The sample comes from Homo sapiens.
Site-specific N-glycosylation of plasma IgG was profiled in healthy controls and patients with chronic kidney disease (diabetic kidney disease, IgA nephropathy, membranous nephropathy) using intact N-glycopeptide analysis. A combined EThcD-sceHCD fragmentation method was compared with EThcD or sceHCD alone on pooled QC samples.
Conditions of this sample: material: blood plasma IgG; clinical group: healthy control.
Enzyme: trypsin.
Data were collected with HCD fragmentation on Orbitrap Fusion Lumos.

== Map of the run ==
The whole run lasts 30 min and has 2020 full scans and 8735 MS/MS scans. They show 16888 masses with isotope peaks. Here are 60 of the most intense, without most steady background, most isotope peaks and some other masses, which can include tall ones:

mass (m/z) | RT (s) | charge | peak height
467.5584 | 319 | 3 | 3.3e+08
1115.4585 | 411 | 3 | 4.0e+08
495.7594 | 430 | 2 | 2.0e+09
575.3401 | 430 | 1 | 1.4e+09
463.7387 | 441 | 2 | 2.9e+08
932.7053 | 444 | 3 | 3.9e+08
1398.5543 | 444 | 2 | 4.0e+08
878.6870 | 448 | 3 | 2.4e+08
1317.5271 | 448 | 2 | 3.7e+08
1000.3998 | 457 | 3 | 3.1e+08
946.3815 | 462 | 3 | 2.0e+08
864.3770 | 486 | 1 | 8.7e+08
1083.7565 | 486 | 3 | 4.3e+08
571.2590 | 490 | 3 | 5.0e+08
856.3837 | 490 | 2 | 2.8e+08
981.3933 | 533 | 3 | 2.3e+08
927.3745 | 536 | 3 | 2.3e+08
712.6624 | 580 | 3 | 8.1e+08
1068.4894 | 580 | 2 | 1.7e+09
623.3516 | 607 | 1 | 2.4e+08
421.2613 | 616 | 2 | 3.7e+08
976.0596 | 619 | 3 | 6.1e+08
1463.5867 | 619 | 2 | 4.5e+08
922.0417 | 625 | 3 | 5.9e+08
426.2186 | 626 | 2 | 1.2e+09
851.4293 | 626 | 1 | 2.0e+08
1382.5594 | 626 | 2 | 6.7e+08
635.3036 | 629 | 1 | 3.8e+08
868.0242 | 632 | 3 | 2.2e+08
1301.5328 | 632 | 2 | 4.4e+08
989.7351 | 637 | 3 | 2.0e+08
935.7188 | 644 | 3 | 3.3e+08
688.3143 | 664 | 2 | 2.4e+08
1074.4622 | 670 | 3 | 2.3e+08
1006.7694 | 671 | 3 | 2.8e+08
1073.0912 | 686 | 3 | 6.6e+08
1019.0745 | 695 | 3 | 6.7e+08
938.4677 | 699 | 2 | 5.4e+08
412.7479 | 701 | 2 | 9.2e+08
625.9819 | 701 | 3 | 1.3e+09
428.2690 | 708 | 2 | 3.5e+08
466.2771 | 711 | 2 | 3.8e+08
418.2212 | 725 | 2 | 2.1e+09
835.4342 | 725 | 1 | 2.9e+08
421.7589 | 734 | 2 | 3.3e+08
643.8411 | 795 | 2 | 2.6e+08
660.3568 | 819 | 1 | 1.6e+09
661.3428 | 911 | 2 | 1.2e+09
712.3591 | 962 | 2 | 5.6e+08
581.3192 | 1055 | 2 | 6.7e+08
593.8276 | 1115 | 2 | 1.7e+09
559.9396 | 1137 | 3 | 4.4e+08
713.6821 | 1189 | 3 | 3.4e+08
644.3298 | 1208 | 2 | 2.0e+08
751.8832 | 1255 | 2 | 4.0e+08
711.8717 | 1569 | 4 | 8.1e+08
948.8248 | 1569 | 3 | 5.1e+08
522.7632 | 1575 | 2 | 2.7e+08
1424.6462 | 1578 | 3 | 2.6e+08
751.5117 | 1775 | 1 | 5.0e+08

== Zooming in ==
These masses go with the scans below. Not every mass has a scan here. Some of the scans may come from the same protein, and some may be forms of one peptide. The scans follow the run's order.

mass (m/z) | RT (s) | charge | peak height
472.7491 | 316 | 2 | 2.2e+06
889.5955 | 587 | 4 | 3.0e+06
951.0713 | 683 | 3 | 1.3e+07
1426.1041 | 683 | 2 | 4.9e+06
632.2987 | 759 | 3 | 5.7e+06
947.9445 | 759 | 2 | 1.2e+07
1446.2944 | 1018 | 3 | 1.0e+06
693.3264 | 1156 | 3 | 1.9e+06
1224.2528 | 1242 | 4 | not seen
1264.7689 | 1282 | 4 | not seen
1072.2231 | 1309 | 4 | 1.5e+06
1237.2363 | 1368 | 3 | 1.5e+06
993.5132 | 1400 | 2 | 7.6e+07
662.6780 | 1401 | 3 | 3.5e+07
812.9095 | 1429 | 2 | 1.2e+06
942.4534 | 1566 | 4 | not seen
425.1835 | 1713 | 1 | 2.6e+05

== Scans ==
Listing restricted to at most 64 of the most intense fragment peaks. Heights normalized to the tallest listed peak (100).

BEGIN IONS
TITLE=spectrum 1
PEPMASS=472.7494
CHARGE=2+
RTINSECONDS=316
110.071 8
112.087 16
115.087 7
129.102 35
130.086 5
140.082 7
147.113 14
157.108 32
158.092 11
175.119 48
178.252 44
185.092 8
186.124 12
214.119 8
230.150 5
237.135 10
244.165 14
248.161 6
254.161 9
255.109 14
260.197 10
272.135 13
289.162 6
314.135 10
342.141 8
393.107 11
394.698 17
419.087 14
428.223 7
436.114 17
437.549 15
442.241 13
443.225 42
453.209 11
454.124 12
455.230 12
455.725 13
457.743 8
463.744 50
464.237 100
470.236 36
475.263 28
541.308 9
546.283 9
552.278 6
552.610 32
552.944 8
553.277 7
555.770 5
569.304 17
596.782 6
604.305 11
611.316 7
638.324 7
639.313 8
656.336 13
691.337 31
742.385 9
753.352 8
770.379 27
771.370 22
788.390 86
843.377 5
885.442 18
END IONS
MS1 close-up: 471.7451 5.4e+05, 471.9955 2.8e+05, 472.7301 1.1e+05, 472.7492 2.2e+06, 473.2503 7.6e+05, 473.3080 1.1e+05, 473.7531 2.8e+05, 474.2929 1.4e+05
Call: RPSSSGTPR (prob. 0.98)
From: SH3 and multiple ankyrin repeat domains protein 1 (SHANK1, Q9Y566)
Peak assignments: 112.087 -> imm. R-NH3, 157.108 -> y1-H2O, 158.092 -> y1-NH3, 175.119 -> y1, 237.135 -> b2-NH3, 254.161 -> b2, 394.698 -> y8++, 428.223 -> b4, 463.744 -> prec-H2O++, 464.237 -> prec-NH3++, 604.305 -> y6, 691.337 -> y7, 742.385 -> a8, 753.352 -> b8-NH3, 770.379 -> b8, 771.370 -> y8-NH3, 788.390 -> y8

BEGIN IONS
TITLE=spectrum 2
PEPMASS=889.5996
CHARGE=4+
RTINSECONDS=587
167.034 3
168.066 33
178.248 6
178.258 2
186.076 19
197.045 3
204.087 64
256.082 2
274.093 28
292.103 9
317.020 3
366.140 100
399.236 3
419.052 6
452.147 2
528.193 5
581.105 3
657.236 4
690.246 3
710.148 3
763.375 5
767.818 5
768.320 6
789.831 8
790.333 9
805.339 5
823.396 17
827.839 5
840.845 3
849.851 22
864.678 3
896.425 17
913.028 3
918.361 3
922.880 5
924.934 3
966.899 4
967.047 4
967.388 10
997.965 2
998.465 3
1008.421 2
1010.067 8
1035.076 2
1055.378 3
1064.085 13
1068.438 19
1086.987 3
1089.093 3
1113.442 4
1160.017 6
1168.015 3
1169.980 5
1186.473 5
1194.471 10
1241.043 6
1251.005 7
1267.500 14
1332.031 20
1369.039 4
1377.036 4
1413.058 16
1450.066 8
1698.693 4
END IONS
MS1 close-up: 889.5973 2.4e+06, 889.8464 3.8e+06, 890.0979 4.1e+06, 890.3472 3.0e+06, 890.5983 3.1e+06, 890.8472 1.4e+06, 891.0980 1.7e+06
Call: unknown

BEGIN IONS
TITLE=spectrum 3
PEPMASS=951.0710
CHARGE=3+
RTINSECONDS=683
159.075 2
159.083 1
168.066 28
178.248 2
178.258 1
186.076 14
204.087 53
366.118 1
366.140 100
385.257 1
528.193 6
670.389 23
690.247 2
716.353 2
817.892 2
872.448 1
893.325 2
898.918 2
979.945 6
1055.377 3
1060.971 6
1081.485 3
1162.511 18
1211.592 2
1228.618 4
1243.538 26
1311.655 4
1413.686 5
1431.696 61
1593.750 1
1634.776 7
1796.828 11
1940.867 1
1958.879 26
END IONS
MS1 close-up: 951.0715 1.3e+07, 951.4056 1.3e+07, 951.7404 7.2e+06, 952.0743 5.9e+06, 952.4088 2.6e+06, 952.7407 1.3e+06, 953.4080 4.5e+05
Call: EN(HexNAc4Hex5)ISDPTSPLR (prob. 0.90)
From: Immunoglobulin J chain (JCHAIN, P01591)
Peak assignments: 168.066 -> ox HexNAc-2H2O, 186.076 -> ox HexNAc-H2O, 204.087 -> ox HexNAc, 366.140 -> ox HexHexNAc, 385.257 -> y3, 528.193 -> ox Hex2HexNAc, 670.389 -> y6, 716.353 -> Y1++, 817.892 -> Y2++, 872.448 -> y8, 898.918 -> Y3++, 979.945 -> Y4++, 1060.971 -> Y5++, 1228.618 -> Y0, 1431.696 -> Y1, 1634.776 -> Y2, 1796.828 -> Y3, 1958.879 -> Y4

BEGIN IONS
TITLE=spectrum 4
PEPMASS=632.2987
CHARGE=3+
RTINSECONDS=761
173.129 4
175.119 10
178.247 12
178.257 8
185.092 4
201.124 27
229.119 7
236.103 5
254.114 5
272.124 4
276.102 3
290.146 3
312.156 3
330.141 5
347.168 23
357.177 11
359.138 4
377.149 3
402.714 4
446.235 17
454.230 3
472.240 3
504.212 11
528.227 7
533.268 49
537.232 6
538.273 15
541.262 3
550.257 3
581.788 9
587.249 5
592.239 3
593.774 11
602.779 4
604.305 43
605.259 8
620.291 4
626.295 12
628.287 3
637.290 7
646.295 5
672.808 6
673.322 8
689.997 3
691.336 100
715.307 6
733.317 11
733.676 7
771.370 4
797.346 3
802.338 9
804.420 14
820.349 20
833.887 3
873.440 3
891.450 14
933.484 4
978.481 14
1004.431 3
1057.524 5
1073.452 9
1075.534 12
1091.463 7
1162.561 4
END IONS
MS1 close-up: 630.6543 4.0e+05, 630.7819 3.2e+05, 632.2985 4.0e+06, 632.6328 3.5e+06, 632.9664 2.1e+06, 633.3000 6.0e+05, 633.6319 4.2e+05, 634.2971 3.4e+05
Call: DIQM(ox)TQSPSSLSASVGDR (prob. 0.99)
From: Immunoglobulin kappa variable 1-39 (IGKV1-39, P01597) (or a close relative)
Peak assignments: 175.119 -> y1, 185.092 -> internal SP, 201.124 -> a2, 229.119 -> b2, 254.114 -> internal SPS-H2O, 272.124 -> internal SPS, 276.102 -> internal QM(ox), 290.146 -> y2, 330.141 -> y3-NH3, 347.168 -> y3, 357.177 -> b3, 359.138 -> internal QM(ox)T-H2O, 377.149 -> internal QM(ox)T, 402.714 -> y8++, 446.235 -> y4, 472.240 -> internal PSSLS, 504.212 -> b4, 533.268 -> y5, 538.273 -> y11++, 541.262 -> b5-CH4SO, 581.788 -> y12++, 587.249 -> b5-H2O, 604.305 -> y6, 605.259 -> b5, 626.295 -> prec-H2O+++, 673.322 -> y7-H2O, 691.336 -> y7, 715.307 -> b6-H2O, 733.317 -> b6, 802.338 -> b7-H2O, 804.420 -> y8, 820.349 -> b7, 833.887 -> y16++, 873.440 -> y9-H2O, 891.450 -> y9, 978.481 -> y10, 1004.431 -> b9, 1057.524 -> y11-H2O, 1073.452 -> b10-H2O, 1075.534 -> y11, 1091.463 -> b10, 1162.561 -> y12

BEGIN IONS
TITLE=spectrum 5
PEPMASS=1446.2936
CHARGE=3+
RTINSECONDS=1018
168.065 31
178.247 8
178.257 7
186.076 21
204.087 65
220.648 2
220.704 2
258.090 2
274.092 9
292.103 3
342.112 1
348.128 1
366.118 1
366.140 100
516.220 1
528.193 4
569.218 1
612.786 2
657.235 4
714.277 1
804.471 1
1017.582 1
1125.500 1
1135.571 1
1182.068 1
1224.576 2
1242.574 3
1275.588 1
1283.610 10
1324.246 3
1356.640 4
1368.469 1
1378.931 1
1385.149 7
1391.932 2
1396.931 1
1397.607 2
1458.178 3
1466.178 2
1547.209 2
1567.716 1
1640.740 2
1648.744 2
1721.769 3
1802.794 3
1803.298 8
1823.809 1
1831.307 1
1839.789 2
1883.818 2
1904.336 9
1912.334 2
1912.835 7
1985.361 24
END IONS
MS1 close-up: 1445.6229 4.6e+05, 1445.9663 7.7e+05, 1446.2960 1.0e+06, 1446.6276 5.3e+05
Call: unassigned

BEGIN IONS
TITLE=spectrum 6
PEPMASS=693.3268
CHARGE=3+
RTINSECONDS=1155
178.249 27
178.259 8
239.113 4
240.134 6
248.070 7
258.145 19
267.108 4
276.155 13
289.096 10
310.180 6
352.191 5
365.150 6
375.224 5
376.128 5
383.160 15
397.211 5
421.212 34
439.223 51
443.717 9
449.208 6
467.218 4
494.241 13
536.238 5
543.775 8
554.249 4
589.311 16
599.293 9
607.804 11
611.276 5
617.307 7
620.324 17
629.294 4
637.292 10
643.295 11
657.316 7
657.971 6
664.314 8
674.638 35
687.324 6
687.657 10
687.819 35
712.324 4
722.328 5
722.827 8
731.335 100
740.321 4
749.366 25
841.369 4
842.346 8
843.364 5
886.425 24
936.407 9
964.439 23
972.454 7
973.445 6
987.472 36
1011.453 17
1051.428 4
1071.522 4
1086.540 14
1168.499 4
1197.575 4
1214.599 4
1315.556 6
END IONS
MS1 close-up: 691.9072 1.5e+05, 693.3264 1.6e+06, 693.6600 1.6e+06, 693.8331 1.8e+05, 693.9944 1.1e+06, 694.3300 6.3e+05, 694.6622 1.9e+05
Call: SHK(me)SYSC(cam)QVTHEGSTVEK (prob. 0.45); none of these (prob. 0.55)
From: Immunoglobulin lambda constant 3 (IGLC3, P0DOY3), if the peptide is right
Peak assignments: 239.113 -> internal TH, 248.070 -> internal SC(cam), 258.145 -> y2-H2O, 267.108 -> internal HE, 276.155 -> y2, 289.096 -> internal C(cam)Q, 375.224 -> y3, 376.128 -> internal SC(cam)Q, 443.717 -> y8++, 494.241 -> y9++, 543.775 -> y10++, 589.311 -> a5, 599.293 -> b5-H2O, 607.804 -> y11++, 617.307 -> b5, 620.324 -> y6, 664.314 -> y17+++, 687.324 -> prec-H2O+++, 687.657 -> prec-H2O+++ iso1, 687.819 -> y12++, 722.328 -> y13-H2O++, 722.827 -> y13-NH3++, 731.335 -> y13++, 749.366 -> y7, 843.364 -> b15-H2O++, 886.425 -> y8, 987.472 -> y9, 1086.540 -> y10, 1197.575 -> y11-NH3, 1214.599 -> y11

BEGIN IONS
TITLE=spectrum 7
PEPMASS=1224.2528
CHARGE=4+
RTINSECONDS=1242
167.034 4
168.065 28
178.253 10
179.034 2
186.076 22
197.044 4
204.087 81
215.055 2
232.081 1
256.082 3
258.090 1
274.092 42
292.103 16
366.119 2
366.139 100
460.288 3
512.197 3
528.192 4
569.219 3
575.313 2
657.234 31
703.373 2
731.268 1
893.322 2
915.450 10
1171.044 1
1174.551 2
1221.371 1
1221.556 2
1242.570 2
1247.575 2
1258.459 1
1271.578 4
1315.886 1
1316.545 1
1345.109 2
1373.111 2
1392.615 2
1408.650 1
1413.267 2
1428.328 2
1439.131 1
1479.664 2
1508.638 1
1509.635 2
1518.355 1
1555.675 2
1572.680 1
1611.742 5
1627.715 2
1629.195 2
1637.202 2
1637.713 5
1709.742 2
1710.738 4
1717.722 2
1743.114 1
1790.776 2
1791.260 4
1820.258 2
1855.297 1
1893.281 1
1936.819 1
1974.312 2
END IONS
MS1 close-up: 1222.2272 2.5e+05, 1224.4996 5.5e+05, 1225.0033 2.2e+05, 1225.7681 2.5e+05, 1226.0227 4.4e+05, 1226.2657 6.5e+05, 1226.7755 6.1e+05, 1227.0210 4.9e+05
Call: GLTFQQN(HexNAc5Hex5Fuc1NeuAc2)ASSMC(cam)VPDQDTAIR via the M+1 peak (prob. 0.90)
From: Immunoglobulin heavy constant mu (IGHM, P01871) (or a close relative)
Peak assignments: 168.065 -> ox HexNAc-2H2O, 186.076 -> ox HexNAc-H2O, 204.087 -> ox HexNAc, 274.092 -> ox NeuAc-H2O, 292.103 -> ox NeuAc, 366.139 -> ox HexHexNAc, 460.288 -> y4, 512.197 -> ox HexHexNAcFuc, 528.192 -> ox Hex2HexNAc, 575.313 -> y5, 657.234 -> ox HexHexNAcNeuAc, 703.373 -> y6, 915.450 -> y8, 1174.551 -> y10, 1271.578 -> Y1++, 1373.111 -> Y2++, 1392.615 -> y12, 1479.664 -> y13

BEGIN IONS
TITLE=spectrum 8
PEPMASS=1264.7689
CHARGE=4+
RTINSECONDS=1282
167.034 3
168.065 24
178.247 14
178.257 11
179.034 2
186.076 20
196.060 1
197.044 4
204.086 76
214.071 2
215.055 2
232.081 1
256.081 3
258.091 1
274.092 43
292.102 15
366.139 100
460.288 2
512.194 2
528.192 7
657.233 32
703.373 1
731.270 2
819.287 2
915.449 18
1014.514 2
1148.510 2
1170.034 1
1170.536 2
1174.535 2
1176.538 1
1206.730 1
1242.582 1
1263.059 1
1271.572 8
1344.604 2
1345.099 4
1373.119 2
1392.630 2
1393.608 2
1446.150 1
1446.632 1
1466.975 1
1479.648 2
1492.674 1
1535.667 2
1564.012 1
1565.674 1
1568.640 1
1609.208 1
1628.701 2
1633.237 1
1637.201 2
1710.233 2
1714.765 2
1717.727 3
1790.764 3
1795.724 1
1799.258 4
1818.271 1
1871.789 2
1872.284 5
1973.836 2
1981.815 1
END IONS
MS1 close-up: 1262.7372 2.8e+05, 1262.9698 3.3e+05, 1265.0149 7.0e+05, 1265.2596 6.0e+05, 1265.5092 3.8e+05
Call: GLTFQQN(HexNAc5Hex6Fuc1NeuAc2)ASSMC(cam)VPDQDTAIR via the M+1 peak (prob. 0.90)
From: Immunoglobulin heavy constant mu (IGHM, P01871) (or a close relative)
Peak assignments: 168.065 -> ox HexNAc-2H2O, 186.076 -> ox HexNAc-H2O, 204.086 -> ox HexNAc, 274.092 -> ox NeuAc-H2O, 292.102 -> ox NeuAc, 366.139 -> ox HexHexNAc, 460.288 -> y4, 512.194 -> ox HexHexNAcFuc, 528.192 -> ox Hex2HexNAc, 657.233 -> ox HexHexNAcNeuAc, 703.373 -> y6, 915.449 -> y8, 1014.514 -> y9, 1148.510 -> b11-NH3, 1170.034 -> Y0++, 1170.536 -> Y0++ iso1, 1174.535 -> y10, 1271.572 -> Y1++, 1344.604 -> Y1+Fuc++, 1345.099 -> Y1+Fuc++ iso1, 1373.119 -> Y2++, 1392.630 -> y12, 1446.150 -> Y2+Fuc++, 1479.648 -> y13

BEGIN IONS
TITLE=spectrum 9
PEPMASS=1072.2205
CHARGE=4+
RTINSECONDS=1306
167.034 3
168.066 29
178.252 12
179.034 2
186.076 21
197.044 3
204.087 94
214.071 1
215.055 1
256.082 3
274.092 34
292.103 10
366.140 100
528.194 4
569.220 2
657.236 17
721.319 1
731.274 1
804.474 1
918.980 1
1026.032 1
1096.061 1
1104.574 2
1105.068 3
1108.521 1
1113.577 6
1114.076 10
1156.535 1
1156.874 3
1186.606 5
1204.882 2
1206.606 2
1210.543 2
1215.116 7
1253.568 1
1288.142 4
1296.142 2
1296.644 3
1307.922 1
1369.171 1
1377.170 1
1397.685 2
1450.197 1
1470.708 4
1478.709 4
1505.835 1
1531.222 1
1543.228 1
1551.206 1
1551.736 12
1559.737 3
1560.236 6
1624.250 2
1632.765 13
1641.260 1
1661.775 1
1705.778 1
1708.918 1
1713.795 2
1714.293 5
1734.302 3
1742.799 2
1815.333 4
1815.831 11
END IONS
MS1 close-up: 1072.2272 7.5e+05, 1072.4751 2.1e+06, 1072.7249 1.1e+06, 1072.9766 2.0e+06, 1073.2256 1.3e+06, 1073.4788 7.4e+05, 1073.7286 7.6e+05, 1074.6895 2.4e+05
Call: no reliable match

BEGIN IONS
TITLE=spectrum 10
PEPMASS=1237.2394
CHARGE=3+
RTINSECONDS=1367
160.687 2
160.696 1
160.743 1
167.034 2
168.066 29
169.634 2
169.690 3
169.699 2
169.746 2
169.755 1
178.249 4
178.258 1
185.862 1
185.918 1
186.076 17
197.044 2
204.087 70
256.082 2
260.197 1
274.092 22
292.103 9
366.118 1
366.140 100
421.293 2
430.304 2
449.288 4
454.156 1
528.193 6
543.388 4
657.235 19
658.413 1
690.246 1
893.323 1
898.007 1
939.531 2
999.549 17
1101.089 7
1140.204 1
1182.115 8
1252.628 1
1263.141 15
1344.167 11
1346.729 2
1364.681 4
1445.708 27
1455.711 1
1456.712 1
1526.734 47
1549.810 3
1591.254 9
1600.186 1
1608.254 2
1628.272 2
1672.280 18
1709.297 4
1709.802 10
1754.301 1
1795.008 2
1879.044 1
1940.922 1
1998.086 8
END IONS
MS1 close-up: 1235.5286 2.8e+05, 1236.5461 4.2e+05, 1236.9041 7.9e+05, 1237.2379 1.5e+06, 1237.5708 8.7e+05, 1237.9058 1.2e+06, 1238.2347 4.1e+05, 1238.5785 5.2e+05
Call: VVLHPN(HexNAc4Hex5NeuAc1)YSQVDIGLIK via the M+1 peak (prob. 0.90)
From: Haptoglobin (HP, P00738)
Peak assignments: 168.066 -> ox HexNAc-2H2O, 186.076 -> ox HexNAc-H2O, 204.087 -> ox HexNAc, 260.197 -> y2, 274.092 -> ox NeuAc-H2O, 292.103 -> ox NeuAc, 366.140 -> ox HexHexNAc, 421.293 -> a4, 430.304 -> y4, 449.288 -> b4, 528.193 -> ox Hex2HexNAc, 543.388 -> y5, 657.235 -> ox HexHexNAcNeuAc, 658.413 -> y6, 898.007 -> Y0++, 999.549 -> Y1++, 1101.089 -> Y2++, 1182.115 -> Y3++, 1252.628 -> b11, 1263.141 -> Y4++, 1344.167 -> Y5++, 1346.729 -> y12, 1795.008 -> Y0, 1998.086 -> Y1

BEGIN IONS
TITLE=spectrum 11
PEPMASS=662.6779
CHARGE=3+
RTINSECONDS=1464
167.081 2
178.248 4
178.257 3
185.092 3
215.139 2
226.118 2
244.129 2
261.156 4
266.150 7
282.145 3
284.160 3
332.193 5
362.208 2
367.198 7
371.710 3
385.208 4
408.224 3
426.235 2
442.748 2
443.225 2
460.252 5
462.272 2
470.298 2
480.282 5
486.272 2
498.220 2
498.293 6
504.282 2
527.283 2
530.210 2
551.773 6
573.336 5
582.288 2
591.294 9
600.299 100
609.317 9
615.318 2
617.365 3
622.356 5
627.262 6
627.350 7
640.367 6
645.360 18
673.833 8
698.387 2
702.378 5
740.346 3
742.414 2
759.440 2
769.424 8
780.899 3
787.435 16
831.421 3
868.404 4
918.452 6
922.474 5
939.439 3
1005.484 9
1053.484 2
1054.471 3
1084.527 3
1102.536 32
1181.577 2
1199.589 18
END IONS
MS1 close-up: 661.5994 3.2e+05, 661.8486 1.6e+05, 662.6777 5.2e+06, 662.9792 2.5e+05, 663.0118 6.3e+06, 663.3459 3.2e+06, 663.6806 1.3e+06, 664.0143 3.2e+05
Call: AAPSVTLFPPSSEELQANK (prob. 0.99)
From: Immunoglobulin lambda constant 3 (IGLC3, P0DOY3) (or a close relative)
Peak assignments: 167.081 -> internal PS-H2O, 185.092 -> internal PS, 215.139 -> internal TL, 244.129 -> y2-NH3, 261.156 -> y2, 266.150 -> internal PSV-H2O, 282.145 -> internal PPS, 284.160 -> internal PSV, 332.193 -> y3, 362.208 -> internal TLF, 385.208 -> internal PSVT, 408.224 -> b5-H2O, 426.235 -> b5, 443.225 -> y4-NH3, 460.252 -> y4, 498.220 -> internal PPSSE, 498.293 -> internal PSVTL, 527.283 -> b6, 530.210 -> internal PSSEE, 551.773 -> y10++, 573.336 -> y5, 591.294 -> y11-H2O++, 600.299 -> y11++, 615.318 -> y17+++, 622.356 -> b7-H2O, 627.262 -> internal PPSSEE, 640.367 -> b7, 645.360 -> internal PSVTLF, 673.833 -> y12++, 702.378 -> y6, 759.440 -> a8, 769.424 -> b8-H2O, 780.899 -> y14++, 787.435 -> b8, 831.421 -> y7, 918.452 -> y8, 922.474 -> y17++, 1005.484 -> y9, 1084.527 -> y10-H2O, 1102.536 -> y10, 1181.577 -> y11-H2O, 1199.589 -> y11

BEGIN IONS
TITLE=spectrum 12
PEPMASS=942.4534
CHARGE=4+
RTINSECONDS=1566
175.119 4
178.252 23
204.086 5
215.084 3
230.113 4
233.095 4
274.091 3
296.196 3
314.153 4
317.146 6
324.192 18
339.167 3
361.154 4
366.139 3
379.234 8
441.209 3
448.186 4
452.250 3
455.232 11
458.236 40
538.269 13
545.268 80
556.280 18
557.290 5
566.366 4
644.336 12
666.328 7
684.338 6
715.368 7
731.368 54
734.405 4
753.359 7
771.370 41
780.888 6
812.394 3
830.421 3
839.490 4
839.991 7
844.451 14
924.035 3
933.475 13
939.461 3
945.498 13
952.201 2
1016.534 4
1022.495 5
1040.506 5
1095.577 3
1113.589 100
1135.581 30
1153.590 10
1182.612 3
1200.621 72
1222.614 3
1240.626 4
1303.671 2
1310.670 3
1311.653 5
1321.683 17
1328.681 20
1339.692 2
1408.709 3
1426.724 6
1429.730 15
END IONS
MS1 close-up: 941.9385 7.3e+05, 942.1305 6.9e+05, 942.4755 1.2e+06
Call: RLHIEDYSVSQTTLDQ(deam)VFVNFAKDQSDDDHLK via the M+2 peak (prob. 0.20); RLHIEDYSVSQTTLDQVFVN(deam)FAKDQSDDDHLK via the M+2 peak (prob. 0.15); RLHIEDYSVSQTTLDQVFVNFAKDQSDDDHLK via the M+3 peak (prob. 0.10); RLHIEDYSVSQTTLDQVFVNFAKDQ(deam)SDDDHLK via the M+2 peak (prob. 0.05); none of these (prob. 0.50)
The extra dalton could be deamidation or an isotope peak.
From: Phospholipid-transporting ATPase ABCA1 (ABCA1, O95477), if the peptide is right
Peak assignments (first sequence): 557.290 -> b9++, 715.368 -> b12++, 939.461 -> y16++, 1095.577 -> b9-H2O, 1113.589 -> b9, 1182.612 -> b10-H2O, 1200.621 -> b10, 1310.670 -> b11-H2O, 1311.653 -> b11-NH3, 1328.681 -> b11, 1429.730 -> b12

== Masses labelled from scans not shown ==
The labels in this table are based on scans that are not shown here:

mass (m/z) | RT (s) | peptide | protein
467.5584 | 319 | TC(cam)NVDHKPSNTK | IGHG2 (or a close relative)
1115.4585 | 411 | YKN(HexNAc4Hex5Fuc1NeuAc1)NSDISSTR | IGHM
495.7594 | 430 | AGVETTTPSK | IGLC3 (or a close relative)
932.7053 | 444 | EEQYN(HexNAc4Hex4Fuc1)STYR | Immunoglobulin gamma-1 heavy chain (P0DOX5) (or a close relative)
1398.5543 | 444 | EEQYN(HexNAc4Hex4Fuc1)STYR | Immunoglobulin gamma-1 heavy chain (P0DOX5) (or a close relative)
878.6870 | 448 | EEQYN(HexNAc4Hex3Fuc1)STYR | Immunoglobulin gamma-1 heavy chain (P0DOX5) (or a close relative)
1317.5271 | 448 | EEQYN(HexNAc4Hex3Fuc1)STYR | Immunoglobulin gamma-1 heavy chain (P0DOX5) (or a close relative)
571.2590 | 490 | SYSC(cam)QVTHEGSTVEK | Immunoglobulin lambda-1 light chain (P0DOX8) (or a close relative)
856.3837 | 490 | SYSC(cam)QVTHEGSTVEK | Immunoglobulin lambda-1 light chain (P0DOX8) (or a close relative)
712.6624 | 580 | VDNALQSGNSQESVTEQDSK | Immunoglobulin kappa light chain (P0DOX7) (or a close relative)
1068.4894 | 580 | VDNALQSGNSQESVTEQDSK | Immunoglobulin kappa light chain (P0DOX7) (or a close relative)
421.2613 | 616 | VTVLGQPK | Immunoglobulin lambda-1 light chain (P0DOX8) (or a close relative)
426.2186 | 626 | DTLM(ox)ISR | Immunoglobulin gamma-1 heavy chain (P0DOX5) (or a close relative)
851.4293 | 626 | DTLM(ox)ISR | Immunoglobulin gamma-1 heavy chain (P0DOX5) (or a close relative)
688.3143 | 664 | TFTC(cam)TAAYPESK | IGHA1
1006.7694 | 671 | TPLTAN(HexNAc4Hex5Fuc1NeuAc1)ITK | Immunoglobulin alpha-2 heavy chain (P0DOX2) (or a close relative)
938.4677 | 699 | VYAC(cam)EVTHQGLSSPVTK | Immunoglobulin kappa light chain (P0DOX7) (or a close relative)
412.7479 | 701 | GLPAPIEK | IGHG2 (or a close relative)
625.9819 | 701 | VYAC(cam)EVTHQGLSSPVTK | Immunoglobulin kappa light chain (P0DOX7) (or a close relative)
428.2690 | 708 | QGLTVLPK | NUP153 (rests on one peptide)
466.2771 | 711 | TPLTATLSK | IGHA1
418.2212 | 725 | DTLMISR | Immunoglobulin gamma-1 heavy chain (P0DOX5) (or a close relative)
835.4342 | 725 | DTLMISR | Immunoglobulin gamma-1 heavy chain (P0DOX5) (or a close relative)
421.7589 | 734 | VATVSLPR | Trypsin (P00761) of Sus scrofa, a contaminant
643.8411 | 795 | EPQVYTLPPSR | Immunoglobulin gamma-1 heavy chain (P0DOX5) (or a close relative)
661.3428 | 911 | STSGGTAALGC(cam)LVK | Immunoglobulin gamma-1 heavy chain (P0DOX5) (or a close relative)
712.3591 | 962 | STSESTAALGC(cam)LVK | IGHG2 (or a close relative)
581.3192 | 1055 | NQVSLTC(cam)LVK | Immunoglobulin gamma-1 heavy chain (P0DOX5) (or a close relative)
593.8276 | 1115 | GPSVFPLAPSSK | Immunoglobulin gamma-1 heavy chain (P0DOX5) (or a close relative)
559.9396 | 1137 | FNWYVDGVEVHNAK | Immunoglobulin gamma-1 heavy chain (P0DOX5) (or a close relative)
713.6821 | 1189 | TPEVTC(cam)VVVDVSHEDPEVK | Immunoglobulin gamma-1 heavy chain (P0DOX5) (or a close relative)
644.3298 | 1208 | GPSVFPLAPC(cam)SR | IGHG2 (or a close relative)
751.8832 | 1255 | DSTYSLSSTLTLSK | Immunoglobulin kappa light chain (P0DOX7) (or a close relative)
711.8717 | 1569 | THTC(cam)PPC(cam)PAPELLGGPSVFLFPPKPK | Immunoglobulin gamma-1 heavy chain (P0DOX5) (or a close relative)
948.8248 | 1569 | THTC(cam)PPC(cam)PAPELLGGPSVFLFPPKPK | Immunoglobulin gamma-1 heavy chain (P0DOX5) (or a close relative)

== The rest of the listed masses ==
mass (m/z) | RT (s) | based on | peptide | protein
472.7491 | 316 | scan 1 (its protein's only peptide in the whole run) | RPSSSGTPR | SHANK1 (rests on one peptide)
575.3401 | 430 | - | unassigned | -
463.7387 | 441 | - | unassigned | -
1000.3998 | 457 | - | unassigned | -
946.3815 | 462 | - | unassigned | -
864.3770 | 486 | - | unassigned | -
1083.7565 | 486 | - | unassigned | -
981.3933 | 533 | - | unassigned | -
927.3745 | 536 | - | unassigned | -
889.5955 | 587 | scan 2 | unassigned | -
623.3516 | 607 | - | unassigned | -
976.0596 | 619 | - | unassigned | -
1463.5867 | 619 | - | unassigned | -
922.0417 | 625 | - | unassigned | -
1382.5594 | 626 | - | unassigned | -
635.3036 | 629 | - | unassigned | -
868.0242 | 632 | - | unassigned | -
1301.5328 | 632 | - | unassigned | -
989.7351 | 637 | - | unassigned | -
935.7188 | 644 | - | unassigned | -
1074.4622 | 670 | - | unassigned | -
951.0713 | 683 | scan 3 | EN(HexNAc4Hex5)ISDPTSPLR | JCHAIN
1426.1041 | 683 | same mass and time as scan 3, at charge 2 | EN(HexNAc4Hex5)ISDPTSPLR | JCHAIN
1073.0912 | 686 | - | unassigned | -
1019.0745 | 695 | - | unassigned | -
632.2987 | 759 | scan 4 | DIQM(ox)TQSPSSLSASVGDR | IGKV1-39 (or a close relative)
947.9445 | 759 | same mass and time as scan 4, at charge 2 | DIQM(ox)TQSPSSLSASVGDR | IGKV1-39 (or a close relative)
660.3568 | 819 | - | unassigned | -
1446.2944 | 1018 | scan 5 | unassigned | -
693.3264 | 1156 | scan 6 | SHK(me)SYSC(cam)QVTHEGSTVEK (only a guess) | IGLC3, if the peptide is right
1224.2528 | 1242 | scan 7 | GLTFQQN(HexNAc5Hex5Fuc1NeuAc2)ASSMC(cam)VPDQDTAIR via the M+1 peak | IGHM (or a close relative)
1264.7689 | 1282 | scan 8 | GLTFQQN(HexNAc5Hex6Fuc1NeuAc2)ASSMC(cam)VPDQDTAIR via the M+1 peak | IGHM (or a close relative)
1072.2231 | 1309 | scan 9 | unassigned | -
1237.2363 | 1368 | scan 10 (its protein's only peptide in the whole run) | VVLHPN(HexNAc4Hex5NeuAc1)YSQVDIGLIK via the M+1 peak | HP (rests on one peptide)
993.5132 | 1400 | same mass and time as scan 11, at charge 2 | AAPSVTLFPPSSEELQANK | IGLC3 (or a close relative)
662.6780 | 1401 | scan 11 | AAPSVTLFPPSSEELQANK | IGLC3 (or a close relative)
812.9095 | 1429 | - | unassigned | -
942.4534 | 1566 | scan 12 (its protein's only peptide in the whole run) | RLHIEDYSVSQTTLDQ(deam)VFVNFAKDQSDDDHLK via the M+2 peak (only a guess) | ABCA1, if the peptide is right (rests on one peptide)
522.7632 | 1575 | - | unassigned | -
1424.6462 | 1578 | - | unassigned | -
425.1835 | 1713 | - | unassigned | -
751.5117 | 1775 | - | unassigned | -